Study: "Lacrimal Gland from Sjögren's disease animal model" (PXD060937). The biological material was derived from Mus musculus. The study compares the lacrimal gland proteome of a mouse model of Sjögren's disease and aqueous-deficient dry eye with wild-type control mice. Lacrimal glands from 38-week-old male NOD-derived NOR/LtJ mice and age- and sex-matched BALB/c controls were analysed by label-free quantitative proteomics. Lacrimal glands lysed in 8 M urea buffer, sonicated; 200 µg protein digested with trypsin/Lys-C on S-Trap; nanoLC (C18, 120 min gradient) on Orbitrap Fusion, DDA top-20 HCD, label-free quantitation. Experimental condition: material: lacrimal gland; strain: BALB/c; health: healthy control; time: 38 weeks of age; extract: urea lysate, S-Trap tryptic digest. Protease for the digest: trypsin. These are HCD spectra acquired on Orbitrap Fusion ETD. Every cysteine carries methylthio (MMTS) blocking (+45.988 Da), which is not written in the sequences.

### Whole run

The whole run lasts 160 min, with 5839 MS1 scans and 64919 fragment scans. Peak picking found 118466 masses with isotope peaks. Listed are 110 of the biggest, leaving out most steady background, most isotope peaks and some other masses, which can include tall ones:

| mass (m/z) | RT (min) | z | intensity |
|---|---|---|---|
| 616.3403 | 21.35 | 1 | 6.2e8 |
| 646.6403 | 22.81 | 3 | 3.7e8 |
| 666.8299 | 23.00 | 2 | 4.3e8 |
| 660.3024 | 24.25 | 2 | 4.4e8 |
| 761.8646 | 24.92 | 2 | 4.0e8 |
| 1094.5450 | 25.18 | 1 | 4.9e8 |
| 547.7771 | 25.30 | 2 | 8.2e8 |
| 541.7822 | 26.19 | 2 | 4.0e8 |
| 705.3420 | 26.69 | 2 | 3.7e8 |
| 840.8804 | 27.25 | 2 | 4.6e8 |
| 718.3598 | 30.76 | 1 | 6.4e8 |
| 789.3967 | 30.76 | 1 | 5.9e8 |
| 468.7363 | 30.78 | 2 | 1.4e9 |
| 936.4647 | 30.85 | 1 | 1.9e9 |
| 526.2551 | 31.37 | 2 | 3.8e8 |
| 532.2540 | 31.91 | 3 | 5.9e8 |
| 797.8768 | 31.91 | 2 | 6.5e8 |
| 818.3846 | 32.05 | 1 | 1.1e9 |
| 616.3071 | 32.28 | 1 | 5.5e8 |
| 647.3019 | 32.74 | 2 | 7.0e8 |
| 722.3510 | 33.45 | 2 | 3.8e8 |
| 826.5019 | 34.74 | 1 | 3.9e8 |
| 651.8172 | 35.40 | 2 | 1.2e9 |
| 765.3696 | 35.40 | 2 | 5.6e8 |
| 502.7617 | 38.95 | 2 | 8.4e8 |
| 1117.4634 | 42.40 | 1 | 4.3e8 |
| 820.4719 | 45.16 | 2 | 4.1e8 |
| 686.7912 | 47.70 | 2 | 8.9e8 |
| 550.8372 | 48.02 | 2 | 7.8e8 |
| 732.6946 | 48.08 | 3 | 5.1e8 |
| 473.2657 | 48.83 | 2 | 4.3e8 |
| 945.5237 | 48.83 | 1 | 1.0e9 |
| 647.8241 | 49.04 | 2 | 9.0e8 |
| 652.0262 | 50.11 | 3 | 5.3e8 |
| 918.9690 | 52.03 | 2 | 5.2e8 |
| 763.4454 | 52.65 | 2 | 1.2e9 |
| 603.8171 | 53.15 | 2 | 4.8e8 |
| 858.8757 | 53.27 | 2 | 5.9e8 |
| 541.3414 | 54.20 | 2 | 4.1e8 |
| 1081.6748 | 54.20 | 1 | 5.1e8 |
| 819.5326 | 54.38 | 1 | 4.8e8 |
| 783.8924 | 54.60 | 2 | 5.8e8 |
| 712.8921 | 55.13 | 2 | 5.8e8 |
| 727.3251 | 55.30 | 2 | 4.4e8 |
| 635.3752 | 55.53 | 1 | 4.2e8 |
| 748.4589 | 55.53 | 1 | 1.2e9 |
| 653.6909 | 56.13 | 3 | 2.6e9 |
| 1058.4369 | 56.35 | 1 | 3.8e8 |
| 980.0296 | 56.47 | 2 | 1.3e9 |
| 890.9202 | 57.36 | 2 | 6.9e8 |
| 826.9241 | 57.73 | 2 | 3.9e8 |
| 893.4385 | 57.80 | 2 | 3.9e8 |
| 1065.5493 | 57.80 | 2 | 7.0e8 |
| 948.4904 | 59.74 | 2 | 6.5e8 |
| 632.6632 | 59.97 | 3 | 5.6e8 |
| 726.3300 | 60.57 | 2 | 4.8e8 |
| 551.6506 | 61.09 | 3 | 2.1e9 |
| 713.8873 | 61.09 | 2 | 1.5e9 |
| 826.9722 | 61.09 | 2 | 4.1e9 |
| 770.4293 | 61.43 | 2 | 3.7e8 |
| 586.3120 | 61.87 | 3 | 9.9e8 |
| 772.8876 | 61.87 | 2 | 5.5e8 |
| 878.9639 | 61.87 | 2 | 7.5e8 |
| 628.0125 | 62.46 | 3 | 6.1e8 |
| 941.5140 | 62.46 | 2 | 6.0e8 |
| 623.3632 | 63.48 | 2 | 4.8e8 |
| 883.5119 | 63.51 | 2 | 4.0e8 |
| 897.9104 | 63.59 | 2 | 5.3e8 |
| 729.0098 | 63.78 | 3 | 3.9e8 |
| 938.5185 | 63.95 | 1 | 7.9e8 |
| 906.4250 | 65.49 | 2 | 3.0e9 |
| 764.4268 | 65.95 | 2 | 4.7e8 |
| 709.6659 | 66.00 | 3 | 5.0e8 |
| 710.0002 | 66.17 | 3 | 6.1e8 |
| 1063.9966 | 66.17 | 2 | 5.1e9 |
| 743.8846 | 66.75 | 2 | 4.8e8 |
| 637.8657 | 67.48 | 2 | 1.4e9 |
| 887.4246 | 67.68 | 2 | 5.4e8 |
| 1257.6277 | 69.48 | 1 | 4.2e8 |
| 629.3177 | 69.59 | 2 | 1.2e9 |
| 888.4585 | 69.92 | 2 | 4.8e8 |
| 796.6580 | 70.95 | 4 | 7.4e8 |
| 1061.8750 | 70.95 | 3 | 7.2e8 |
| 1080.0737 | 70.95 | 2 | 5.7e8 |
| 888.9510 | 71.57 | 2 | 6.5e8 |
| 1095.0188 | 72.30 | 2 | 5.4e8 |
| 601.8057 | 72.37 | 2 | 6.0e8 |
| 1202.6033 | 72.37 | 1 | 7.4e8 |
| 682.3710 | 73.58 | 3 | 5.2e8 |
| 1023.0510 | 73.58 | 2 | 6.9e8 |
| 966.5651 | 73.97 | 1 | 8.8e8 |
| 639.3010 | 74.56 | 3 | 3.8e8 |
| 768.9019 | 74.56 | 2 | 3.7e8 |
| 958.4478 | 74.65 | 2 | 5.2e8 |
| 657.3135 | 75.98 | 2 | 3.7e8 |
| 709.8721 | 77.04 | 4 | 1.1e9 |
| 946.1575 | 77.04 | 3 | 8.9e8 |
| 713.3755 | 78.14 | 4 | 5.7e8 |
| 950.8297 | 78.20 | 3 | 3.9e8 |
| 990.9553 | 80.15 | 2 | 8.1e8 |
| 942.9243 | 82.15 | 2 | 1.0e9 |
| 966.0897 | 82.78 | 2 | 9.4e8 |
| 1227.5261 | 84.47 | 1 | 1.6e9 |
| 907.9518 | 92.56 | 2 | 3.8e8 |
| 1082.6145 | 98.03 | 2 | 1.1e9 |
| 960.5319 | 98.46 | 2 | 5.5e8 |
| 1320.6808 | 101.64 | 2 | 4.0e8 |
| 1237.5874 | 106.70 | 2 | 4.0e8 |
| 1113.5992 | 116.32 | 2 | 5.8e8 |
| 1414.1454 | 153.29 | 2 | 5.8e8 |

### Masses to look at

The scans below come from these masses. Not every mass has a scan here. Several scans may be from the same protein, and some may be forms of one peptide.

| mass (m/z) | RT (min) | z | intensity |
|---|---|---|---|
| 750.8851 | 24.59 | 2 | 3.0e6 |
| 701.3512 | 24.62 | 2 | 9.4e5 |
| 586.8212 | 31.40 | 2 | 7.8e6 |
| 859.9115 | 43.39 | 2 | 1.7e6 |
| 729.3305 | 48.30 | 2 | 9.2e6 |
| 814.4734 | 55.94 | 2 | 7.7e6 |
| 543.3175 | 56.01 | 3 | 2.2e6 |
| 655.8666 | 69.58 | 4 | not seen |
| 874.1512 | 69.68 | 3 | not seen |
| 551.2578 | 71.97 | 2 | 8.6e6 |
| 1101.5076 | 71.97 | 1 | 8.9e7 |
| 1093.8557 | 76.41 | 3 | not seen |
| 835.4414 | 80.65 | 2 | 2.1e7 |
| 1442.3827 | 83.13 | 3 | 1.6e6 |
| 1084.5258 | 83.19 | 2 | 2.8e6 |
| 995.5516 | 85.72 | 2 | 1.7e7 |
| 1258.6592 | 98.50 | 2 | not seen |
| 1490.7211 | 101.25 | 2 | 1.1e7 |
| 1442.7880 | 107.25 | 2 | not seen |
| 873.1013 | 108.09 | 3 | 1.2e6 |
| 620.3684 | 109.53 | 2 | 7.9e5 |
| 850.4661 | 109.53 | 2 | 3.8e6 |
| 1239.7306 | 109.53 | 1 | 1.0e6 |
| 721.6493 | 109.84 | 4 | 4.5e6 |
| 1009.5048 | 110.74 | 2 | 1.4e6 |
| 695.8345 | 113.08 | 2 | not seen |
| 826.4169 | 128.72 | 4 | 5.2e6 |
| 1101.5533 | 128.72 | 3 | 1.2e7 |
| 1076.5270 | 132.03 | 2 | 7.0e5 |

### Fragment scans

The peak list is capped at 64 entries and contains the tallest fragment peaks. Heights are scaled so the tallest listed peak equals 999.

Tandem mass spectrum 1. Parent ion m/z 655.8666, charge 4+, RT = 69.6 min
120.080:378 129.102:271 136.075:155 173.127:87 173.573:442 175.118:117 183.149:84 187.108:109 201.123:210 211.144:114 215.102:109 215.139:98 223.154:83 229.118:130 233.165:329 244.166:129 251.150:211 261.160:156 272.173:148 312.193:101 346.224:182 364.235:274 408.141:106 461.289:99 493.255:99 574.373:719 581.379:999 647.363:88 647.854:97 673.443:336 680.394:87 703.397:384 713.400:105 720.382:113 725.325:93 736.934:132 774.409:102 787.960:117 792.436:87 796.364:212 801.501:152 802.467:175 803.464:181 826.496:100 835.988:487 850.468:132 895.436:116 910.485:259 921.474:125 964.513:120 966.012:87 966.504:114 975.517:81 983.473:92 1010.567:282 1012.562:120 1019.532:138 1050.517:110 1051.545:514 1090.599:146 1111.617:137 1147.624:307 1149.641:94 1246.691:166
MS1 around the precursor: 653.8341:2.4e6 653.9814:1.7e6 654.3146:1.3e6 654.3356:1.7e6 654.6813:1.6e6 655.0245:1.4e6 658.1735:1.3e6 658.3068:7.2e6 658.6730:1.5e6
Likeliest peptide: HLLPLVQCPTLIVHGEKDPLVPR
Confidence: confident
Could also be: none
Protein: Serine hydrolase BPHL (Bphl, Q8R164)
What each peak is: 175.118 (y(1)) | 183.149 (int(LP-CO)) | 211.144 (int(LP)) | 215.139 (int(TL)) | 223.154 (a(2)) | 251.150 (b(2)) | 272.173 (y(2)) | 312.193 (int(PTL)) | 346.224 (b(3)-H2O) | 364.235 (b(3)) | 461.289 (b(4)) | 574.373 (b(5)) | 581.379 (y(5)) | 673.443 (b(6)) | 680.394 (y(12) 2+) | 736.934 (y(13) 2+) | 801.501 (b(7)) | 835.988 (y(15) 2+) | 910.485 (y(16) 2+) | 1010.567 (y(9)) | 1147.624 (y(10)) | 1246.691 (y(11))

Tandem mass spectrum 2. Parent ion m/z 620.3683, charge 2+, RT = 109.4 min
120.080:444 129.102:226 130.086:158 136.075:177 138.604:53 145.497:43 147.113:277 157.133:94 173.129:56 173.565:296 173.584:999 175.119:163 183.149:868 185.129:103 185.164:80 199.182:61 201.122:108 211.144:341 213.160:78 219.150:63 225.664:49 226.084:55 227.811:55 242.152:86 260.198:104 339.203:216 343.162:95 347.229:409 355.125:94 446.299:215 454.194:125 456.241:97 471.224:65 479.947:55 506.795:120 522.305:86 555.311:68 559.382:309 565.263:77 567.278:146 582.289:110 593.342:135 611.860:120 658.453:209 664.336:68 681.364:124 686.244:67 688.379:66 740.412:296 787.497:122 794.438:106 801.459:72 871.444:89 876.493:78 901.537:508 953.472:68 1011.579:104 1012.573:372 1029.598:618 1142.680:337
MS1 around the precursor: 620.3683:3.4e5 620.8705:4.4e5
Likeliest peptide: PLQNEVLVSLK
Confidence: confident
Could also be: none
Protein: Protein LEG1 homolog (Leg1, Q8C6C9)
What each peak is: 129.102 (y(1)-H2O) | 130.086 (y(1)-NH3) | 147.113 (y(1)) | 173.129 (int(SL-CO)) | 183.149 (a(2)) | 185.164 (int(VL-CO)) | 201.122 (int(SL)) | 211.144 (b(2)) | 213.160 (int(VL)) | 242.152 (int(LQ)) | 260.198 (y(2)) | 339.203 (b(3)) | 343.162 (int(NEV)) | 347.229 (y(3)) | 446.299 (y(4)) | 471.224 (int(QNEV)) | 506.795 (y(9)-NH3 2+) | 559.382 (y(5)) | 565.263 (b(5)-NH3) | 582.289 (b(5)) | 611.860 (precursor-NH3 2+) | 658.453 (y(6)) | 664.336 (b(6)-NH3) | 681.364 (b(6)) | 787.497 (y(7)) | 794.438 (b(7)) | 876.493 (b(8)-NH3) | 901.537 (y(8)) | 1011.579 (y(9)-H2O) | 1012.573 (y(9)-NH3) | 1029.598 (y(9)) | 1142.680 (y(10))

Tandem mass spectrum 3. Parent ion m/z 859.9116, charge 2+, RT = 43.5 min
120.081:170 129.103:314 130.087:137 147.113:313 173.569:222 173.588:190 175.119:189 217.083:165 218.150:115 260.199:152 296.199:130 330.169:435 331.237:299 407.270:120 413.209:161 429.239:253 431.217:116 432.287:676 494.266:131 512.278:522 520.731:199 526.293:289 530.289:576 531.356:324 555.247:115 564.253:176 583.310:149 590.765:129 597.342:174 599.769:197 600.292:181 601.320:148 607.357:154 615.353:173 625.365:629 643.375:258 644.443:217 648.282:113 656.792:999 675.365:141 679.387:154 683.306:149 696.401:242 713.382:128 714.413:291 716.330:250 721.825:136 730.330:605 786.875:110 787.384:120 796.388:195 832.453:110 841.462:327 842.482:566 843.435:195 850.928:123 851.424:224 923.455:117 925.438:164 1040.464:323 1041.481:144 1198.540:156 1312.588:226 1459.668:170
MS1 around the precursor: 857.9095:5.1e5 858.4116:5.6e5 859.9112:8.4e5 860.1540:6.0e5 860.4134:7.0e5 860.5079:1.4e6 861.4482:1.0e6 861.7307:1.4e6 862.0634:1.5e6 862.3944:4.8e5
Likeliest peptide: REEMHLEDSANFIK
Confidence: confident
Could also be: none
Protein: Sarcoplasmic/endoplasmic reticulum calcium ATPase 2 (Atp2a2, O55143)
What each peak is: 120.081 (immonium F) | 129.103 (y(1)-H2O) | 130.087 (y(1)-NH3) | 147.113 (y(1)) | 260.199 (y(2)) | 407.270 (y(3)) | 520.731 (b(8) 2+) | 555.247 (b(9)-H2O 2+) | 564.253 (b(9) 2+) | 590.765 (b(10)-H2O 2+) | 599.769 (b(10) 2+) | 648.282 (b(11)-NH3 2+) | 656.792 (b(11) 2+) | 679.387 (y(6)) | 683.306 (b(5)) | 721.825 (b(12)-NH3 2+) | 730.330 (b(12) 2+) | 786.875 (b(13) 2+) | 787.384 (b(13) 2+ M+1) | 796.388 (b(6)) | 850.928 (precursor-H2O 2+) | 851.424 (precursor-NH3 2+) | 923.455 (y(8)) | 925.438 (b(7)) | 1040.464 (b(8)) | 1198.540 (b(10)) | 1312.588 (b(11)) | 1459.668 (b(12))

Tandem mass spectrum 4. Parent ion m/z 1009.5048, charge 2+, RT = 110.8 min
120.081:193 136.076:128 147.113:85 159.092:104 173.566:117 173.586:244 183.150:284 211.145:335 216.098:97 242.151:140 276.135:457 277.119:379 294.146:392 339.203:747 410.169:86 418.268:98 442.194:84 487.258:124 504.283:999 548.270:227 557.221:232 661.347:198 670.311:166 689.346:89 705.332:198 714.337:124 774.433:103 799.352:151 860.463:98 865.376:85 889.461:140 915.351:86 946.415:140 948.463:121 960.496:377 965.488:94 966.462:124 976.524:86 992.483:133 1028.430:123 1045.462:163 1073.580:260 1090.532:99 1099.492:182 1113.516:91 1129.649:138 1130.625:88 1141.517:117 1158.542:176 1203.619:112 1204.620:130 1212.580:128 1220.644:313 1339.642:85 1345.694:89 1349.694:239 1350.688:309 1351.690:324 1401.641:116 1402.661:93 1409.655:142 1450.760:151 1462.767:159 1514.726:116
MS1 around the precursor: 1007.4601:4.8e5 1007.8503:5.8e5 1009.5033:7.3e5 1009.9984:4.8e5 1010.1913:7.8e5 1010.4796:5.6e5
Likeliest peptide: YGPENEQNLLWGLPLQF
Confidence: probable
Could also be: none
Protein: Protein LEG1 homolog (Leg1, Q8C6C9)
What each peak is: 120.081 (immonium F) | 136.076 (immonium Y) | 159.092 (immonium W) | 276.135 (y(2)-H2O) | 277.119 (y(2)-NH3) | 294.146 (y(2)) | 339.203 (int(PLQ)) | 487.258 (y(4)-NH3) | 504.283 (y(4)) | 860.463 (y(7)) | 915.351 (b(8)-NH3) | 1028.430 (b(9)-NH3) | 1045.462 (b(9)) | 1141.517 (b(10)-NH3) | 1158.542 (b(10)) | 1401.641 (b(12)) | 1514.726 (b(13))

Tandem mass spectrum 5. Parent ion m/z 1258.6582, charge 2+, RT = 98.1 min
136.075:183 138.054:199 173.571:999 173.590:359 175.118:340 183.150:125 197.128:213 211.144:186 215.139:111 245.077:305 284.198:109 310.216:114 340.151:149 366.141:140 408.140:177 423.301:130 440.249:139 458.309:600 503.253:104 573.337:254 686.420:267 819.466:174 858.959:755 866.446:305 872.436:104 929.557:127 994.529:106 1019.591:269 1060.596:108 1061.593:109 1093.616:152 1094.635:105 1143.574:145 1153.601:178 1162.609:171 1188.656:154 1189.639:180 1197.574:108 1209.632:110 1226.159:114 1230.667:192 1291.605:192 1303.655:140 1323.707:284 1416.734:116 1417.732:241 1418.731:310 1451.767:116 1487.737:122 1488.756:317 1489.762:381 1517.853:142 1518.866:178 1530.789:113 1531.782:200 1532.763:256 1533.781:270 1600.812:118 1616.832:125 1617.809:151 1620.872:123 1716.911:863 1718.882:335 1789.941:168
Likeliest peptide: GLLTGEQTPPAQGLGSLFQAFVER
Confidence: probable
Could also be: none
Protein: Secernin-2 (Scrn2, Q8VCA8)
What each peak is: 175.118 (y(1)) | 284.198 (b(3)) | 858.959 (y(16) 2+) | 994.529 (b(10)) | 1153.601 (y(10)) | 1323.707 (y(12)) | 1451.767 (y(13)) | 1489.762 (b(16)-H2O) | 1620.872 (b(17)) | 1716.911 (y(16))

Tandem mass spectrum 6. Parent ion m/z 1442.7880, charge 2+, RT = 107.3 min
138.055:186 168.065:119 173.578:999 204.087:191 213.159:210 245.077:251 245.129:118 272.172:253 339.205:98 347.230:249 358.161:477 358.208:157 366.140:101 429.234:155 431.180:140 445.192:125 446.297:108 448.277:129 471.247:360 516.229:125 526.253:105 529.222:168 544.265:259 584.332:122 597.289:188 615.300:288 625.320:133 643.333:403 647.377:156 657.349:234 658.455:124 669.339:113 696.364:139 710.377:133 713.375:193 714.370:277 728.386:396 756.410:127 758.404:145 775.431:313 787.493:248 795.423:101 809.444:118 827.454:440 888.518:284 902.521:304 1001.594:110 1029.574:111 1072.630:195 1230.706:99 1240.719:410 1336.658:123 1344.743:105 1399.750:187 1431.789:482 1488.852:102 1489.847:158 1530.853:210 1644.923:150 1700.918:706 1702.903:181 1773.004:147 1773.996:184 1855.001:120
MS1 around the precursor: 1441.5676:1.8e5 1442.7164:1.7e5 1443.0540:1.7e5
Relative to scan 2, the neutral mass is about 1644.84 Da heavier. The peaks in common include scan 2's y(3), y(4), y(6) and y(7).
Likeliest peptide: VLVDTDIAPFIPDFTPLQN[Deamidated]EVLVSLK
Confidence: confident
Could also be: none
Protein: Protein LEG1 homolog (Leg1, Q8C6C9)
What each peak is: 213.159 (b(2)) | 339.205 (int(PLQ)) | 347.230 (y(3)) | 429.234 (int(LVDT)) | 431.180 (int(VDTD)) | 445.192 (int(DTDI)) | 446.297 (y(4)) | 625.320 (b(6)-H2O) | 643.333 (b(6)) | 658.455 (y(6)) | 756.410 (b(7)) | 787.493 (y(7)) | 809.444 (b(8)-H2O) | 827.454 (b(8)) | 902.521 (y(8)) | 1029.574 (y(18) 2+) | 1240.719 (y(11)) | 1488.852 (y(13)) | 1489.847 (y(13) M+1) | 1700.918 (y(15)) | 1855.001 (b(17))

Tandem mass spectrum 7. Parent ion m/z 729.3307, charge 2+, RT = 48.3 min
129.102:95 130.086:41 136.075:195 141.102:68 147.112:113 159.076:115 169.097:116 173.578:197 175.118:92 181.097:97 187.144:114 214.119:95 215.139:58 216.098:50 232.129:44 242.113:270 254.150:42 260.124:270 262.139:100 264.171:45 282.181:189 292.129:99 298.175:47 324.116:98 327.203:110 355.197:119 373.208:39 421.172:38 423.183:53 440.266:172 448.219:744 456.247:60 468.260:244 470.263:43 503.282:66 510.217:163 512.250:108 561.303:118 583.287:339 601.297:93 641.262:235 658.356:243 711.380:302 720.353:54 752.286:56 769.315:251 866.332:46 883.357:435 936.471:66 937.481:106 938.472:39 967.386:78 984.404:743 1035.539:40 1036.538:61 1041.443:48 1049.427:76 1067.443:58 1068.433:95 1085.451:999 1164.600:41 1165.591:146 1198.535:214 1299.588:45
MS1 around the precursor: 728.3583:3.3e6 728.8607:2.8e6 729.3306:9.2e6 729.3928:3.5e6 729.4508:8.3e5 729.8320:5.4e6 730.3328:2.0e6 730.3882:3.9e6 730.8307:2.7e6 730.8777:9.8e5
Likeliest peptide: TGTLTTNQMSVCR
Confidence: confident
Could also be: none
Protein: Sarcoplasmic/endoplasmic reticulum calcium ATPase 2 (Atp2a2, O55143) (or a close relative)
What each peak is: 159.076 (b(2)) | 175.118 (y(1)) | 187.144 (int(TL-CO)) | 215.139 (int(TL)) | 216.098 (int(TN)) | 232.129 (a(3)) | 242.113 (b(3)-H2O) | 260.124 (b(3)) | 324.116 (y(2)) | 355.197 (b(4)-H2O) | 373.208 (b(4)) | 423.183 (y(3)) | 456.247 (b(5)-H2O) | 510.217 (y(4)) | 641.262 (y(5)) | 752.286 (y(6)-NH3) | 769.315 (y(6)) | 866.332 (y(7)-NH3) | 883.357 (y(7)) | 967.386 (y(8)-NH3) | 984.404 (y(8)) | 1067.443 (y(9)-H2O) | 1068.433 (y(9)-NH3) | 1085.451 (y(9)) | 1198.535 (y(10)) | 1299.588 (y(11))

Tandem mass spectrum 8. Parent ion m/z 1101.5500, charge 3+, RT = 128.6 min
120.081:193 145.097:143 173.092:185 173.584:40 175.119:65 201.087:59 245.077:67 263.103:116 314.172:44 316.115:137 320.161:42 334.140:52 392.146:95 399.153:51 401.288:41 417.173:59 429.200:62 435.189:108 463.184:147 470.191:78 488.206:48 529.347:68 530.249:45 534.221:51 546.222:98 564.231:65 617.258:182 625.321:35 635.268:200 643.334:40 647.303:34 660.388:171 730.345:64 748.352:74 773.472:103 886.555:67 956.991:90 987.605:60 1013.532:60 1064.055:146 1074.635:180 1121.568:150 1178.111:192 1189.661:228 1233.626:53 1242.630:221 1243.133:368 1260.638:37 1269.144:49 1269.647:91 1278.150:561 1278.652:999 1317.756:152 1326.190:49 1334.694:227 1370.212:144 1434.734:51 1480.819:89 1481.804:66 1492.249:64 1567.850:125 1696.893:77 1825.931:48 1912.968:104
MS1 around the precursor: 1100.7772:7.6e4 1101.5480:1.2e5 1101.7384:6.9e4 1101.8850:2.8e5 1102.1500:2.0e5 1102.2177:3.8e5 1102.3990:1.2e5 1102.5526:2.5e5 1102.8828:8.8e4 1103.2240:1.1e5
Likeliest peptide: TAFDEAIAELDTLSEESYKDSTLIMQLLR
Confidence: confident
Could also be: none
Protein: 14-3-3 protein zeta/delta (Ywhaz, P63101)
What each peak is: 120.081 (immonium F) | 145.097 (a(2)) | 173.092 (b(2)) | 175.119 (y(1)) | 201.087 (int(EA)) | 245.077 (int(DE)) | 263.103 (int(FD)) | 314.172 (int(EAI)) | 316.115 (int(DEA)) | 320.161 (b(3)) | 334.140 (int(AFD)) | 392.146 (int(FDE)) | 401.288 (y(3)) | 417.173 (b(4)-H2O) | 429.200 (int(DEAI)) | 435.189 (b(4)) | 463.184 (int(AFDE)) | 529.347 (y(4)) | 546.222 (b(5)-H2O) | 564.231 (b(5)) | 617.258 (b(6)-H2O) | 635.268 (b(6)) | 660.388 (y(5)) | 730.345 (b(7)-H2O) | 748.352 (b(7)) | 773.472 (y(6)) | 886.555 (y(7)) | 956.991 (y(16) 2+) | 987.605 (y(8)) | 1013.532 (y(17) 2+) | 1064.055 (y(18) 2+) | 1074.635 (y(9)) | 1121.568 (y(19) 2+) | 1178.111 (y(20) 2+) | 1189.661 (y(10)) | 1233.626 (y(21)-H2O 2+) | 1242.630 (y(21) 2+) | 1243.133 (y(21) 2+ M+1) | 1269.144 (y(22)-H2O 2+) | 1269.647 (y(22)-NH3 2+) | 1278.150 (y(22) 2+) | 1278.652 (y(22) 2+ M+1) | 1317.756 (y(11)) | 1326.190 (y(23)-NH3 2+) | 1334.694 (y(23) 2+) | 1370.212 (y(24) 2+) | 1434.734 (y(25) 2+) | 1480.819 (y(12)) | 1492.249 (y(26) 2+) | 1567.850 (y(13)) | 1696.893 (y(14)) | 1825.931 (y(15)) | 1912.968 (y(16))

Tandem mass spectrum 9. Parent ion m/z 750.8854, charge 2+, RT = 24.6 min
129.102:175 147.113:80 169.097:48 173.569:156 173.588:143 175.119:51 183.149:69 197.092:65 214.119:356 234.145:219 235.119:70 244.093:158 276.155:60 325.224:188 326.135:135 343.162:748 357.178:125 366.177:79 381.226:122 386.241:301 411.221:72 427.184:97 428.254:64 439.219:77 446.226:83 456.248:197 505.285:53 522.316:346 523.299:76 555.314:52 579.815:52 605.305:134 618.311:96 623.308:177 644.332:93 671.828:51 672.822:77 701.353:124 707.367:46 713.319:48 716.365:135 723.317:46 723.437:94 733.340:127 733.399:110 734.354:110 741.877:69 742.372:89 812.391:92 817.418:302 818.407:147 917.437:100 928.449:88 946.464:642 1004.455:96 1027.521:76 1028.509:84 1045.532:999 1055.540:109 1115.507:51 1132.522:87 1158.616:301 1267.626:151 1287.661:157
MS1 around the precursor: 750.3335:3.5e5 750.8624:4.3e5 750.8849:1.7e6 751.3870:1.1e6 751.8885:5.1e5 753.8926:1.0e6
Likeliest peptide: VNEIVETNRPDSK
Confidence: confident
Could also be: none
Protein: 26S proteasome non-ATPase regulatory subunit 6 (Psmd6, Q99JI4)
What each peak is: 129.102 (y(1)-H2O) | 147.113 (y(1)) | 197.092 (b(2)-NH3) | 214.119 (b(2)) | 234.145 (y(2)) | 244.093 (int(NE)) | 326.135 (b(3)-NH3) | 343.162 (b(3)) | 357.178 (int(NEI)) | 428.254 (a(4)) | 439.219 (b(4)-NH3) | 446.226 (y(4)) | 456.248 (b(4)) | 555.314 (b(5)) | 579.815 (y(10) 2+) | 644.332 (y(11) 2+) | 701.353 (y(12) 2+) | 716.365 (y(6)) | 741.877 (precursor-H2O 2+) | 742.372 (precursor-NH3 2+) | 817.418 (y(7)) | 928.449 (y(8)-H2O) | 946.464 (y(8)) | 1027.521 (y(9)-H2O) | 1028.509 (y(9)-NH3) | 1045.532 (y(9)) | 1055.540 (b(9)) | 1158.616 (y(10)) | 1267.626 (b(11)) | 1287.661 (y(11))

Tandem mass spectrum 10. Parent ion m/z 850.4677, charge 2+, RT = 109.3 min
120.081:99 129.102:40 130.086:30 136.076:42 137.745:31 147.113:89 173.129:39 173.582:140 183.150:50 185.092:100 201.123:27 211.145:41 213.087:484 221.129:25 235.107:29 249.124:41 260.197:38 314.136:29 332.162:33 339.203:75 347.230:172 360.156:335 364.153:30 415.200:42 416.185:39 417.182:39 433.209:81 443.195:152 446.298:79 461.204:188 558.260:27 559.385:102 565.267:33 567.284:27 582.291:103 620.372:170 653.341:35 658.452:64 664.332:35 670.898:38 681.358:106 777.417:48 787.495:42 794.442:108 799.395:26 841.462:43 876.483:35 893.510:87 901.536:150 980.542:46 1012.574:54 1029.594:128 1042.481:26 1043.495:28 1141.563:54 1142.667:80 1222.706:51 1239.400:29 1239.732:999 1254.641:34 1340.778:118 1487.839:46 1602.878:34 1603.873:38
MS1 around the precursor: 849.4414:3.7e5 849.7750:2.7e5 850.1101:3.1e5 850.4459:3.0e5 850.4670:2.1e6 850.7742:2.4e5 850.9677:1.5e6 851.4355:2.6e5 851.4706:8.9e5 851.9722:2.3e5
Compared with scan 2, the neutral mass is about 460.20 Da heavier. The two peak together, so the shorter may have broken off the longer in the ion source. The peaks in common include that scan's y(2), y(3), y(4), y(5), y(6), y(7), y(8) and y(9). Moved by the same mass: scan 2's b(3) to 799.395 (b(7) here), b(5) to 1042.481 (b(9) here), b(6) to 1141.563 (b(10) here), b(7) to 1254.641 (b(11) here), y(10) to 1602.878 (y(14) here).
Likeliest peptide: PDFTPLQNEVLVSLK
Confidence: confident
Could also be: none
Protein: Protein LEG1 homolog (Leg1, Q8C6C9)
What each peak is: 120.081 (immonium F) | 129.102 (y(1)-H2O) | 130.086 (y(1)-NH3) | 147.113 (y(1)) | 173.129 (int(SL-CO)) | 183.150 (int(PL-CO)) | 185.092 (a(2)) | 201.123 (int(SL)) | 211.145 (int(PL)) | 213.087 (b(2)) | 221.129 (int(FT-CO)) | 249.124 (int(FT)) | 260.197 (y(2)) | 332.162 (a(3)) | 339.203 (int(PLQ)) | 347.230 (y(3)) | 360.156 (b(3)) | 364.153 (int(DFT)) | 433.209 (a(4)) | 443.195 (b(4)-H2O) | 446.298 (y(4)) | 461.204 (b(4)) | 558.260 (b(5)) | 559.385 (y(5)) | 582.291 (int(PLQNE)) | 620.372 (y(11) 2+) | 658.452 (y(6)) | 670.898 (y(12) 2+) | 681.358 (int(PLQNEV)) | 787.495 (y(7)) | 799.395 (b(7)) | 841.462 (precursor-H2O 2+) | 901.536 (y(8)) | 1012.574 (y(9)-NH3) | 1029.594 (y(9)) | 1042.481 (b(9)) | 1141.563 (b(10)) | 1222.706 (y(11)-NH3) | 1239.732 (y(11)) | 1254.641 (b(11)) | 1340.778 (y(12)) | 1487.839 (y(13)) | 1602.878 (y(14)) | 1603.873 (y(14) M+1)

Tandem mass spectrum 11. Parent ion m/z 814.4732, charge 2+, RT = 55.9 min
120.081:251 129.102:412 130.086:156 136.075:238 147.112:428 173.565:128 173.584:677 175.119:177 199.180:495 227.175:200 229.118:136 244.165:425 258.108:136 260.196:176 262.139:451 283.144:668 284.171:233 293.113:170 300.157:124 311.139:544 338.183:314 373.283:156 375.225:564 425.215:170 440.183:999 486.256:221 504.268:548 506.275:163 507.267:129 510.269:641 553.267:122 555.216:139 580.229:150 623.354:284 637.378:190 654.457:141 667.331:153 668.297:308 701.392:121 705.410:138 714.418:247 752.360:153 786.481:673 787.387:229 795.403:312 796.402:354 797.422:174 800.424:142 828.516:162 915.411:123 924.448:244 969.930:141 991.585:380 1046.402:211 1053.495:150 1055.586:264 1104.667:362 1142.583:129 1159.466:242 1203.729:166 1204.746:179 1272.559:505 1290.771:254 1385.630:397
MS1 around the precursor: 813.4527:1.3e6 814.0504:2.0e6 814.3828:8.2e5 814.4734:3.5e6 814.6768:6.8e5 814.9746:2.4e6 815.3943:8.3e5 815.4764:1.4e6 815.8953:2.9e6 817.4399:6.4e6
Likeliest peptide: TVHSVLYSSPAILLK
Confidence: confident
Could also be: none
Protein: Polypeptide N-acetylgalactosaminyltransferase 3 (Galnt3, P70419)
What each peak is: 129.102 (y(1)-H2O) | 130.086 (y(1)-NH3) | 136.075 (immonium Y) | 147.112 (y(1)) | 260.196 (y(2)) | 338.183 (b(3)) | 373.283 (y(3)) | 425.215 (b(4)) | 506.275 (b(5)-H2O) | 637.378 (b(6)) | 654.457 (y(6)) | 705.410 (y(13)-H2O 2+) | 714.418 (y(13) 2+) | 800.424 (b(7)) | 828.516 (y(8)) | 991.585 (y(9)) | 1104.667 (y(10)) | 1142.583 (b(11)) | 1203.729 (y(11)) | 1290.771 (y(12))

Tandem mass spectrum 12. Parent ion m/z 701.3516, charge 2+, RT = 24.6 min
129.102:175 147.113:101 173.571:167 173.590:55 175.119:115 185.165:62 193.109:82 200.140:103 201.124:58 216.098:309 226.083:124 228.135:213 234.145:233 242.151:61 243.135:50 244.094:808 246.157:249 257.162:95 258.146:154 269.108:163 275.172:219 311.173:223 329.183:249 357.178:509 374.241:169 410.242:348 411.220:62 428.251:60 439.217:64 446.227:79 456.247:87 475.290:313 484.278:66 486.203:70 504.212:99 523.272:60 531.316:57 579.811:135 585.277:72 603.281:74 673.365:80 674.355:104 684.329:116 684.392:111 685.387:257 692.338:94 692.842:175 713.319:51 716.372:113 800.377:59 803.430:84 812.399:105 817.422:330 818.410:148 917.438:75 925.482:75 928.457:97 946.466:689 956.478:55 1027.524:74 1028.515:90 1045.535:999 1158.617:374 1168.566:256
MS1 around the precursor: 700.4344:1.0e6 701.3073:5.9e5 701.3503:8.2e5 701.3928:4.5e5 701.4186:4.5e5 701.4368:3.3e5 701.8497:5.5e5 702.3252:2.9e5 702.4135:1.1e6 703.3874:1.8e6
Compared with scan 9, this peptide measures about 99.07 Da lighter. The two peak together, so the shorter may have broken off the longer in the ion source. Shared peaks include that scan's y(2), y(4), y(6), y(7), y(8), y(9), y(10) and y(10) 2+. Shifted by that mass: scan 9's b(3) to 244.094 (b(2) here), b(4) to 357.178 (b(3) here), b(5) to 456.247 (b(4) here), b(9) to 956.478 (b(8) here), b(11) to 1168.566 (b(10) here).
Likeliest peptide: NEIVETNRPDSK
Confidence: confident
Could also be: none
Protein: 26S proteasome non-ATPase regulatory subunit 6 (Psmd6, Q99JI4)
What each peak is: 129.102 (y(1)-H2O) | 147.113 (y(1)) | 216.098 (a(2)) | 226.083 (b(2)-H2O) | 234.145 (y(2)) | 243.135 (int(EI)) | 244.094 (b(2)) | 329.183 (a(3)) | 357.178 (b(3)) | 428.251 (a(4)) | 439.217 (b(4)-NH3) | 446.227 (y(4)) | 456.247 (b(4)) | 523.272 (y(9) 2+) | 579.811 (y(10) 2+) | 692.842 (precursor-NH3 2+) | 716.372 (y(6)) | 800.377 (b(7)) | 817.422 (y(7)) | 928.457 (y(8)-H2O) | 946.466 (y(8)) | 956.478 (b(8)) | 1027.524 (y(9)-H2O) | 1028.515 (y(9)-NH3) | 1045.535 (y(9)) | 1158.617 (y(10)) | 1168.566 (b(10))

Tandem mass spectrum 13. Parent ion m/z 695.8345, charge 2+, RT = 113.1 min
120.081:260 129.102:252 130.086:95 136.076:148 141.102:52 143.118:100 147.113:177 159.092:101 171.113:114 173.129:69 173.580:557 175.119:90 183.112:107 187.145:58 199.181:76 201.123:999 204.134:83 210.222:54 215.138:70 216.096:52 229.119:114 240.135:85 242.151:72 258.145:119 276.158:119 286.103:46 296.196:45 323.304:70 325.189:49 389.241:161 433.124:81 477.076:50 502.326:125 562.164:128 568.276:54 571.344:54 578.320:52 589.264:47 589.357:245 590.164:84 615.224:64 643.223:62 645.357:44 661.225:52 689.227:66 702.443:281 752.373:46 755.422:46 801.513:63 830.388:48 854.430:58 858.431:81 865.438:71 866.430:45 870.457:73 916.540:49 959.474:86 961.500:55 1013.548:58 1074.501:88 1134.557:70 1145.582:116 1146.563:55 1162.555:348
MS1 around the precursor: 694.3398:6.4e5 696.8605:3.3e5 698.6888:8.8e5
Likeliest peptide: DICN[Ammonia-loss]DVLSLLEK
Confidence: probable
Could also be: none
Protein: 14-3-3 protein zeta/delta (Ywhaz, P63101)
What each peak is: 129.102 (y(1)-H2O) | 130.086 (y(1)-NH3) | 147.113 (y(1)) | 201.123 (a(2)) | 229.119 (b(2)) | 258.145 (y(2)-H2O) | 276.158 (y(2)) | 389.241 (y(3)) | 502.326 (y(4)) | 562.164 (a(5)) | 571.344 (y(5)-H2O) | 589.357 (y(5)) | 590.164 (b(5)) | 689.227 (b(6)) | 702.443 (y(6)) | 801.513 (y(7)) | 916.540 (y(8)) | 1013.548 (y(9)) | 1162.555 (y(10))

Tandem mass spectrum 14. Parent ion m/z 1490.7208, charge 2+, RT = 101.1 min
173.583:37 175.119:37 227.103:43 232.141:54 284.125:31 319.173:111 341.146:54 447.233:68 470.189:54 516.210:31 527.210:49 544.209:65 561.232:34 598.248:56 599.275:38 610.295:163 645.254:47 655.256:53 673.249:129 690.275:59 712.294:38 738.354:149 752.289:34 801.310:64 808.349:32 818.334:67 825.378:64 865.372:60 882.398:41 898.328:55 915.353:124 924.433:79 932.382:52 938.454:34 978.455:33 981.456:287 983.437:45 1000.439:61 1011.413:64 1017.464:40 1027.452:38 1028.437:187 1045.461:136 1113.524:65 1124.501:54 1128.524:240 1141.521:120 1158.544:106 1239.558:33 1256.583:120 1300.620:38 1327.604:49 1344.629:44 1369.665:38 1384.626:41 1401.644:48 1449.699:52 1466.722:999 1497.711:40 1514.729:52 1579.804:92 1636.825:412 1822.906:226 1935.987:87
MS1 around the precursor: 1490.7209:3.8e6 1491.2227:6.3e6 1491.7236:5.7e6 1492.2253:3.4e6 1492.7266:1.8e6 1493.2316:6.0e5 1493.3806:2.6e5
Relative to scan 4, the neutral mass is about 962.43 Da heavier. The peaks in common include that scan's b(9), b(10), b(12) and b(13). Moved by the same mass: that scan's y(2) to 1256.583 (y(10) here), y(4) to 1466.722 (y(12) here), y(7) to 1822.906 (y(15) here).
Likeliest peptide: YGPENEQNLLWGLPLQFGWQYQSGR
Confidence: confident
Could also be: none
Protein: Protein LEG1 homolog (Leg1, Q8C6C9)
What each peak is: 175.119 (y(1)) | 227.103 (int(PE)) | 232.141 (y(2)) | 284.125 (int(GPE)) | 319.173 (y(3)) | 341.146 (int(PEN)) | 447.233 (y(4)) | 470.189 (int(PENE)) | 544.209 (b(5)-NH3) | 561.232 (b(5)) | 598.248 (int(PENEQ)) | 610.295 (y(5)) | 673.249 (b(6)-NH3) | 690.275 (b(6)) | 712.294 (int(PENEQN)) | 738.354 (y(6)) | 801.310 (b(7)-NH3) | 818.334 (b(7)) | 915.353 (b(8)-NH3) | 924.433 (y(7)) | 932.382 (b(8)) | 981.456 (y(8)) | 1017.464 (a(9)) | 1027.452 (b(9)-H2O) | 1028.437 (b(9)-NH3) | 1045.461 (b(9)) | 1128.524 (y(9)) | 1141.521 (b(10)-NH3) | 1158.544 (b(10)) | 1239.558 (y(10)-NH3) | 1256.583 (y(10)) | 1327.604 (b(11)-NH3) | 1344.629 (b(11)) | 1369.665 (y(11)) | 1384.626 (b(12)-NH3) | 1401.644 (b(12)) | 1449.699 (y(12)-NH3) | 1466.722 (y(12)) | 1497.711 (b(13)-NH3) | 1514.729 (b(13)) | 1579.804 (y(13)) | 1636.825 (y(14)) | 1822.906 (y(15)) | 1935.987 (y(16))

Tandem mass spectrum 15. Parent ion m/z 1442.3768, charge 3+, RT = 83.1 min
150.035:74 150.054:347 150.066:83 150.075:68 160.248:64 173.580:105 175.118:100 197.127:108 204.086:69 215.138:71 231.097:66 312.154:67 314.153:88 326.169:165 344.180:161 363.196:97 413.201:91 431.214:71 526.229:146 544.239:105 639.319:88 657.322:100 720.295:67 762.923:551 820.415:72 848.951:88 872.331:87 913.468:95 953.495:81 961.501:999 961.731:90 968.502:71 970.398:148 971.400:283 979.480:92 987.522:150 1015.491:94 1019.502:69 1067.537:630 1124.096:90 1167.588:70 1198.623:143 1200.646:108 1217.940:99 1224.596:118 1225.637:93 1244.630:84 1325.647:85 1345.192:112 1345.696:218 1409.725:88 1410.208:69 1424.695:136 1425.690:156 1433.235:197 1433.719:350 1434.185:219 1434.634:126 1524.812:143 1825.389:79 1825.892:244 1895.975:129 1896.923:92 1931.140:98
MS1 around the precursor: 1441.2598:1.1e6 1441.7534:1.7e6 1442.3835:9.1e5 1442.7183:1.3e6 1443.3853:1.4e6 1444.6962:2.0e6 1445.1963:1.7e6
Likeliest peptide: ITELSMPSDQYELQLQN[Deamidated]SIPDPQGDPARPVAILTQDTSR
Confidence: possible
Could also be: ITELSMPSDQYELQ[Deamidated]LQNSIPDPQGDPARPVAILTQDTSR (unlikely); ITELSMPSDQYELQLQ[Deamidated]NSIPDPQGDPARPVAILTQDTSR (unlikely); ITELSMPSDQ[Deamidated]YELQLQNSIPDPQGDPARPVAILTQDTSR (unlikely)
Positional isomers that this scan does not fully resolve.
Protein: Nuclear pore membrane glycoprotein 210 (Nup210, Q9QY81)
What each peak is, taking the likeliest candidate: 175.118 (y(1)) | 197.127 (b(2)-H2O) | 215.138 (b(2)) | 231.097 (int(TE)) | 326.169 (b(3)-H2O) | 344.180 (b(3)) | 363.196 (y(3)) | 413.201 (int(N[Deamidated]SIP)) | 431.214 (int(TELS)) | 657.322 (b(6)-H2O) | 762.923 (y(14) 2+) | 820.415 (y(7)) | 848.951 (y(16) 2+) | 961.501 (y(18) 2+) | 987.522 (y(9)-NH3) | 1067.537 (y(20) 2+) | 1124.096 (y(21) 2+) | 1167.588 (y(22) 2+) | 1200.646 (y(11)) | 1345.696 (y(25) 2+) | 1409.725 (y(26) 2+) | 1825.892 (y(33) 2+)

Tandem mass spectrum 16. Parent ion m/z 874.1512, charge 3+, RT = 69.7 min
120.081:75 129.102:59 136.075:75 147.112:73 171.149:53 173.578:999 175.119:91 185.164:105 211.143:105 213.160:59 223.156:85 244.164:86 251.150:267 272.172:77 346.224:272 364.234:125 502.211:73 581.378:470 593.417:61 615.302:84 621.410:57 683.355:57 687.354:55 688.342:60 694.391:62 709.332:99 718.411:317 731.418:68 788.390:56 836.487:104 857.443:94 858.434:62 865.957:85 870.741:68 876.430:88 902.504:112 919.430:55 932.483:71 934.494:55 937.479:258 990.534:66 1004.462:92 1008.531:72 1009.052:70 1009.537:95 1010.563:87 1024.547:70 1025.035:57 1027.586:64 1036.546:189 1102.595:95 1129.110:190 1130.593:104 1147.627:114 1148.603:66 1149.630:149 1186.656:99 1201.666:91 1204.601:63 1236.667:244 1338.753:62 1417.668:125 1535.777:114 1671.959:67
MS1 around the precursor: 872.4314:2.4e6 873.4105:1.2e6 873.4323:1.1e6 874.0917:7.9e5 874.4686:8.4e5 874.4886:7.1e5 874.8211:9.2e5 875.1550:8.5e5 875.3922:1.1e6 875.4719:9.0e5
The same neutral mass as scan 1, in a different charge state and at about the same time. Recurring here: scan 1's b(2), b(3), y(1), y(2), y(5), y(9) and y(10).
Likeliest peptide: HLLPLVQCPTLIVHGEKDPLVPR
Confidence: probable
Could also be: none
Protein: Serine hydrolase BPHL (Bphl, Q8R164)
What each peak is: 175.119 (y(1)) | 223.156 (a(2)) | 251.150 (b(2)) | 272.172 (y(2)) | 346.224 (b(3)-H2O) | 364.234 (b(3)) | 581.378 (y(5)) | 932.483 (b(8)-H2O) | 1010.563 (y(9)) | 1129.110 (y(20) 2+) | 1130.593 (b(10)-H2O) | 1147.627 (y(10)) | 1148.603 (b(10))
Probable co-eluting peptide: VIGNQSLVNELTFSAR/2 at m/z 874.47, with 213.160 (b(2)) | 694.391 (y(6)) | 937.479 (y(8)) | 1036.546 (y(9)) | 1149.630 (y(10)) | 1236.667 (y(11)) | 1535.777 (y(14))

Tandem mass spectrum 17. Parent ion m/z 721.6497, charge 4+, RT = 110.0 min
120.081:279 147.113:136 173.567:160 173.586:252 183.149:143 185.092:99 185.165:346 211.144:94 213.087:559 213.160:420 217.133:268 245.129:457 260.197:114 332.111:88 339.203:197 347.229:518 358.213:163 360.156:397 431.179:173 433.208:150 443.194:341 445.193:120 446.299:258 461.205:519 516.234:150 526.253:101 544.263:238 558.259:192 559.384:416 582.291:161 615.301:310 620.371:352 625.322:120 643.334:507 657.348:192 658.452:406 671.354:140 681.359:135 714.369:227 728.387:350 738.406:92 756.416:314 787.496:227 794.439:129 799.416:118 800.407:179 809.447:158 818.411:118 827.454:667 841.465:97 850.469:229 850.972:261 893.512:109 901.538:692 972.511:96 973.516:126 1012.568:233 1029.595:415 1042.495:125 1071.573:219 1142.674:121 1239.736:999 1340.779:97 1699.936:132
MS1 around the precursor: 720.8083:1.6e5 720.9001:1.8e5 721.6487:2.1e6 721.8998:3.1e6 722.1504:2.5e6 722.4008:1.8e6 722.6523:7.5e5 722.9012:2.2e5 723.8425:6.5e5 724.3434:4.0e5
Against scan 6, this peptide measures about 0.99 Da lighter. Shared peaks include scan 6's b(2), b(6), b(7), b(8), y(3), y(4), y(6) and y(7). Moved by the same mass: that scan's y(8) to 901.538, y(11) to 1239.736, y(15) to 1699.936.
Likeliest peptide: VLVDTDIAPFIPDFTPLQNEVLVSLK
Confidence: confident
Could also be: none
Protein: Protein LEG1 homolog (Leg1, Q8C6C9)
What each peak is: 120.081 (immonium F) | 147.113 (y(1)) | 183.149 (int(IP-CO)) | 185.092 (int(PD-CO)) | 185.165 (a(2)) | 211.144 (int(IP)) | 213.087 (int(PD)) | 213.160 (b(2)) | 217.133 (int(PF-CO)) | 245.129 (int(PF)) | 260.197 (y(2)) | 332.111 (int(DTD)) | 339.203 (int(PLQ)) | 347.229 (y(3)) | 358.213 (int(PFI)) | 360.156 (int(PDF)) | 431.179 (int(VDTD)) | 445.193 (int(DTDI)) | 446.299 (y(4)) | 461.205 (int(PDFT)) | 558.259 (int(PDFTP)) | 559.384 (y(5)) | 582.291 (int(PLQNE)) | 620.371 (y(11) 2+) | 625.322 (b(6)-H2O) | 643.334 (b(6)) | 658.452 (y(6)) | 681.359 (int(PLQNEV)) | 738.406 (b(7)-H2O) | 756.416 (b(7)) | 787.496 (y(7)) | 809.447 (b(8)-H2O) | 827.454 (b(8)) | 841.465 (y(15)-H2O 2+) | 850.469 (y(15) 2+) | 850.972 (y(15) 2+ M+1) | 901.538 (y(8)) | 1012.568 (y(9)-NH3) | 1029.595 (y(9)) | 1071.573 (b(10)) | 1142.674 (y(10)) | 1239.736 (y(11)) | 1340.779 (y(12)) | 1699.936 (y(15))

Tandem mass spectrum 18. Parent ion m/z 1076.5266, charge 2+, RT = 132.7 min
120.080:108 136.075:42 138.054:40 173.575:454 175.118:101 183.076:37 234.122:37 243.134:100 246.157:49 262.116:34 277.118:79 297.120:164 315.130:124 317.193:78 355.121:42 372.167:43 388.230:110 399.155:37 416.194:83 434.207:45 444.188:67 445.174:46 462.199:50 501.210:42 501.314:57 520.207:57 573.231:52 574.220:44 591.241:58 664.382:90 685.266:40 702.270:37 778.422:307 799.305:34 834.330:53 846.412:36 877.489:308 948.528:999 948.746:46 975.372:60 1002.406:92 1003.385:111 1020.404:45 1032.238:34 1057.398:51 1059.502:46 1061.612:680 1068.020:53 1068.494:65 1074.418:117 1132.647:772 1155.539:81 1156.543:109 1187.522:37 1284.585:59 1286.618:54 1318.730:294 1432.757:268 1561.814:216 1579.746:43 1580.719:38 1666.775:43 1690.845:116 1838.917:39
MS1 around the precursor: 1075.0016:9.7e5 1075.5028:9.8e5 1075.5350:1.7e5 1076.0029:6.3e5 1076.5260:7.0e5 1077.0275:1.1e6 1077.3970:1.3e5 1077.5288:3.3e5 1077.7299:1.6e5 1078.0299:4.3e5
Likeliest peptide: EANFEENWAIAVNYLAAAR
Confidence: confident
Could also be: none
Protein: Protein LEG1 homolog (Leg1, Q8C6C9)
What each peak is: 120.080 (immonium F) | 136.075 (immonium Y) | 175.118 (y(1)) | 183.076 (b(2)-H2O) | 234.122 (int(NF-CO)) | 246.157 (y(2)) | 262.116 (int(NF)) | 277.118 (int(FE)) | 297.120 (b(3)-H2O) | 315.130 (b(3)) | 317.193 (y(3)) | 372.167 (int(NWA)) | 388.230 (y(4)) | 434.207 (a(4)) | 444.188 (b(4)-H2O) | 445.174 (b(4)-NH3) | 462.199 (b(4)) | 501.210 (int(ENWA)) | 501.314 (y(5)) | 520.207 (int(NFEE)) | 573.231 (b(5)-H2O) | 574.220 (b(5)-NH3) | 591.241 (b(5)) | 664.382 (y(6)) | 702.270 (b(6)-H2O) | 778.422 (y(7)) | 834.330 (b(7)) | 877.489 (y(8)) | 948.528 (y(9)) | 1003.385 (b(8)-NH3) | 1020.404 (b(8)) | 1061.612 (y(10)) | 1068.020 (precursor-NH3 2+) | 1074.418 (b(9)-NH3) | 1132.647 (y(11)) | 1318.730 (y(12)) | 1561.814 (y(14)) | 1690.845 (y(15))

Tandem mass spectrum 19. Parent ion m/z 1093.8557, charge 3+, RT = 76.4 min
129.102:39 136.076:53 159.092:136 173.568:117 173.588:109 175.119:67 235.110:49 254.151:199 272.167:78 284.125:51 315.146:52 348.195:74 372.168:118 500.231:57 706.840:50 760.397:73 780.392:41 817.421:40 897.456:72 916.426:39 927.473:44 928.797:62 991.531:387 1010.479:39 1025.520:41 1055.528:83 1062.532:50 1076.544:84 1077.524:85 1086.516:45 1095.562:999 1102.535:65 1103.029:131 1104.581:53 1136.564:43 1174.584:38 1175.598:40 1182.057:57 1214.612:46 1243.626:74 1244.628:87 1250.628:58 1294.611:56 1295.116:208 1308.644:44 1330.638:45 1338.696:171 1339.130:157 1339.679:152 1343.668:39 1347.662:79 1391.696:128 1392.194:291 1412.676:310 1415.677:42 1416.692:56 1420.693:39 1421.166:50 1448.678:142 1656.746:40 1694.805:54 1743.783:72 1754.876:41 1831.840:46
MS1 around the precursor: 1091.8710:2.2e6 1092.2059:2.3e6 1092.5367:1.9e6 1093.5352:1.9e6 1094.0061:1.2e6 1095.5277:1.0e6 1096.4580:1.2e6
Likeliest peptide: GTLIGYSPEGTPLYHFMGDAFQHSSQSVPR
Confidence: probable
Could also be: none
Protein: Proton-coupled zinc antiporter SLC30A5 (Slc30a5, Q8R4H9)
What each peak is: 136.076 (immonium Y) | 175.119 (y(1)) | 254.151 (b(3)-H2O) | 272.167 (y(2)) | 760.397 (y(7)) | 897.456 (y(8)) | 1025.520 (y(9)) | 1076.544 (b(11)) | 1102.535 (y(19) 2+) | 1103.029 (y(19) 2+ M+1) | 1243.626 (y(11)) | 1244.628 (y(11) M+1) | 1294.611 (y(23) 2+) | 1295.116 (b(24)-H2O 2+) | 1339.130 (b(25)-NH3 2+) | 1415.677 (y(13)) | 1416.692 (y(13) M+1)

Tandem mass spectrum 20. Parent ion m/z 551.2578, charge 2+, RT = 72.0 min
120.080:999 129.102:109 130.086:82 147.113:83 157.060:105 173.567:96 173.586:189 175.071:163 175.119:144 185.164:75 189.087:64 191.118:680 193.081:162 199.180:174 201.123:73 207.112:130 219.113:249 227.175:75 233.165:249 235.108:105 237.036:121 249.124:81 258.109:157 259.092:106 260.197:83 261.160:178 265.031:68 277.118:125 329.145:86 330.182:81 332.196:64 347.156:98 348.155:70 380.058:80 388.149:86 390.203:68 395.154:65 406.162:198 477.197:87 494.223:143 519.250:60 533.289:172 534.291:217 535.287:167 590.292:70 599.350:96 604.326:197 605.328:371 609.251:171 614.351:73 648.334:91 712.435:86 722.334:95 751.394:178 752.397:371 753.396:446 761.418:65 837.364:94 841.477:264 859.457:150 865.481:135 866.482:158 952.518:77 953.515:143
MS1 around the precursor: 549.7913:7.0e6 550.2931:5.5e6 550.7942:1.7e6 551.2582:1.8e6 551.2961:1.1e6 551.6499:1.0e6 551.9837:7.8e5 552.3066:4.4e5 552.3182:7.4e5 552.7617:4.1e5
Likeliest peptide: AFEEFLATSS
Confidence: probable
Could also be: none
Protein: Protein LEG1 homolog (Leg1, Q8C6C9)
What each peak is: 120.080 (immonium F) | 175.071 (y(2)-H2O) | 191.118 (a(2)) | 193.081 (y(2)) | 219.113 (b(2)) | 332.196 (int(FLA)) | 347.156 (y(4)-H2O) | 348.155 (b(3)) | 388.149 (int(FEE-H2O)) | 390.203 (int(EFL)) | 406.162 (int(FEE)) | 477.197 (b(4))

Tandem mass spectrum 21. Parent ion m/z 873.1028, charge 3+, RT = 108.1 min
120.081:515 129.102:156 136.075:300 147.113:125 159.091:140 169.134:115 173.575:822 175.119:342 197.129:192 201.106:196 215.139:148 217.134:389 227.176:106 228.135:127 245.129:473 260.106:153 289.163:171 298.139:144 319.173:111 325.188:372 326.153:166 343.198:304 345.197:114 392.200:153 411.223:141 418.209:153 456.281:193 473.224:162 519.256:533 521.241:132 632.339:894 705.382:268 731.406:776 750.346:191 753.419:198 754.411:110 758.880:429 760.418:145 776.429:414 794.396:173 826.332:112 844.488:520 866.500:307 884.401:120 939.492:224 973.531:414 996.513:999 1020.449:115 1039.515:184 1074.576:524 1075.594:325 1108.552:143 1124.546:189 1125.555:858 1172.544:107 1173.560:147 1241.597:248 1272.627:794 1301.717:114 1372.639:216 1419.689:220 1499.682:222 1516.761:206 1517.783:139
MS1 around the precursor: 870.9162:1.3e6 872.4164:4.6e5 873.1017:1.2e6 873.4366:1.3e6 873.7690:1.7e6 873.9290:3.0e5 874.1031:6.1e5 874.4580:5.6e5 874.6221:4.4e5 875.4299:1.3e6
Likeliest peptide: LTQLPEAIGDCENLTELVLTENR
Confidence: confident
Could also be: none
Protein: Leucine-rich repeat-containing protein 1 (Lrrc1, Q80VQ1)
What each peak is: 175.119 (y(1)) | 197.129 (b(2)-H2O) | 215.139 (b(2)) | 289.163 (y(2)) | 298.139 (int(PEA)) | 325.188 (b(3)-H2O) | 343.198 (b(3)) | 411.223 (int(LPEA)) | 418.209 (y(3)) | 456.281 (b(4)) | 519.256 (y(4)) | 632.339 (y(5)) | 731.406 (y(6)) | 753.419 (b(7)) | 844.488 (y(7)) | 866.500 (b(8)) | 973.531 (y(8)) | 1074.576 (y(9)) | 1301.717 (y(11))

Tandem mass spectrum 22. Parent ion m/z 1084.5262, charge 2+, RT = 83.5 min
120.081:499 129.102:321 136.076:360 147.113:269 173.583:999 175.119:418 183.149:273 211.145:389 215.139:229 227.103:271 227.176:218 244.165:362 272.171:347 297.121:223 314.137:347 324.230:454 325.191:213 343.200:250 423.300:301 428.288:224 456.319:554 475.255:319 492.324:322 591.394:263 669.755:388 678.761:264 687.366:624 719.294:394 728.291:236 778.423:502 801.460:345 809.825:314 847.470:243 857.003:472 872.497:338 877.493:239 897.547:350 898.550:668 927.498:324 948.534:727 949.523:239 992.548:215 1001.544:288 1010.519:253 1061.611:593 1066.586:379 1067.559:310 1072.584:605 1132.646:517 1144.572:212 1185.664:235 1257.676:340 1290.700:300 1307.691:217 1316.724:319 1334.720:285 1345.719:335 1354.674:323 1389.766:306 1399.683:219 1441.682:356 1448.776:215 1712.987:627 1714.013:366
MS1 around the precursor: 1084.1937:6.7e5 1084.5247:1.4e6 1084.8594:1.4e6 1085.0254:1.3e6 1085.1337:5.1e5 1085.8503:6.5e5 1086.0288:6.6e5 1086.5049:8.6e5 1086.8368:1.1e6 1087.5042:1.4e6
Likeliest peptide: EANFEENW[Oxidation]AIAVNYLAAAR
Confidence: possible
Could also be: none
Protein: Protein LEG1 homolog (Leg1, Q8C6C9), if the peptide is right
What each peak is: 120.081 (immonium F) | 136.076 (immonium Y) | 175.119 (y(1)) | 297.121 (b(3)-H2O) | 778.423 (y(7)) | 877.493 (y(8)) | 948.534 (y(9)) | 1061.611 (y(10)) | 1132.646 (y(11)) | 1334.720 (y(12)) | 1448.776 (y(13))

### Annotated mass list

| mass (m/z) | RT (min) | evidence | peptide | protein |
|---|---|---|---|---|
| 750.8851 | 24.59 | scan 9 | VNEIVETNRPDSK | Psmd6 |
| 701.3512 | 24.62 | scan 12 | NEIVETNRPDSK | Psmd6 |
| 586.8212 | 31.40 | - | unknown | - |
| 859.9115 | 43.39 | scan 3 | REEMHLEDSANFIK | Atp2a2 |
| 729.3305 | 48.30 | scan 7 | TGTLTTNQMSVCR | Atp2a2 (or a close relative) |
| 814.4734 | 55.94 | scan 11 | TVHSVLYSSPAILLK | Galnt3 |
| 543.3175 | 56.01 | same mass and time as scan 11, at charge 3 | TVHSVLYSSPAILLK | Galnt3 |
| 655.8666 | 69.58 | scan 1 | HLLPLVQCPTLIVHGEKDPLVPR | Bphl |
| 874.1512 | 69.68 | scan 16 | HLLPLVQCPTLIVHGEKDPLVPR | Bphl |
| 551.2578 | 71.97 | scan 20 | AFEEFLATSS | Leg1 |
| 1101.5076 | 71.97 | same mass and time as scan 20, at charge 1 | AFEEFLATSS | Leg1 |
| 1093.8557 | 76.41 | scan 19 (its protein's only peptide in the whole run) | GTLIGYSPEGTPLYHFMGDAFQHSSQSVPR | Slc30a5 (rests on one peptide) |
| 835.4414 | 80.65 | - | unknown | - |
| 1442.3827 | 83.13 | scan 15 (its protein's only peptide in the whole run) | ITELSMPSDQYELQLQN[Deamidated]SIPDPQGDPARPVAILTQDTSR (site uncertain) | Nup210 (rests on one peptide) |
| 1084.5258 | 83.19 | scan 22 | EANFEENW[Oxidation]AIAVNYLAAAR (only a guess) | Leg1, if the peptide is right |
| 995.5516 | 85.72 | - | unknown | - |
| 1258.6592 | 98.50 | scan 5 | GLLTGEQTPPAQGLGSLFQAFVER | Scrn2 |
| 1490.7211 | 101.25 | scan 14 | YGPENEQNLLWGLPLQFGWQYQSGR | Leg1 |
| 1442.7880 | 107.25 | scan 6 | VLVDTDIAPFIPDFTPLQN[Deamidated]EVLVSLK | Leg1 |
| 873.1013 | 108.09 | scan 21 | LTQLPEAIGDCENLTELVLTENR | Lrrc1 |
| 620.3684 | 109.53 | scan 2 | PLQNEVLVSLK | Leg1 |
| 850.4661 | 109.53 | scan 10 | PDFTPLQNEVLVSLK | Leg1 |
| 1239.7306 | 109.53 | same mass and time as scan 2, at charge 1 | PLQNEVLVSLK | Leg1 |
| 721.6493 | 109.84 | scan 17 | VLVDTDIAPFIPDFTPLQNEVLVSLK | Leg1 |
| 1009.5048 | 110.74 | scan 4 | YGPENEQNLLWGLPLQF | Leg1 |
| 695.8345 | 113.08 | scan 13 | DICN[Ammonia-loss]DVLSLLEK | Ywhaz |
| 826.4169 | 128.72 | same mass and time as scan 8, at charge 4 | TAFDEAIAELDTLSEESYKDSTLIMQLLR | Ywhaz |
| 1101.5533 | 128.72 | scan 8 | TAFDEAIAELDTLSEESYKDSTLIMQLLR | Ywhaz |
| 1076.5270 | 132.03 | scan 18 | EANFEENWAIAVNYLAAAR | Leg1 |

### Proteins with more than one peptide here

- Scans 2, 4, 6, 10, 14, 17, 18 and 20: 7 peptides of Protein LEG1 homolog (Leg1, Q8C6C9). These scans cover residues 78-102, 233-251, 270-295 and 328-337 of its 337 residues. Scan 22 may belong here too.
- Scans 3 and 7: 2 peptides of Sarcoplasmic/endoplasmic reticulum calcium ATPase 2 (Atp2a2, O55143). These scans cover residues 353-365 and 572-585 of its 1044 residues. 1 of the peptides could also come from a close relative.
- Scans 8 and 13: 2 peptides of 14-3-3 protein zeta/delta (Ywhaz, P63101). These scans cover residues 92-103 and 194-222 of its 245 residues.
- Scans 9 and 12: 2 peptides of 26S proteasome non-ATPase regulatory subunit 6 (Psmd6, Q99JI4). These scans cover residues 350-362 of its 389 residues.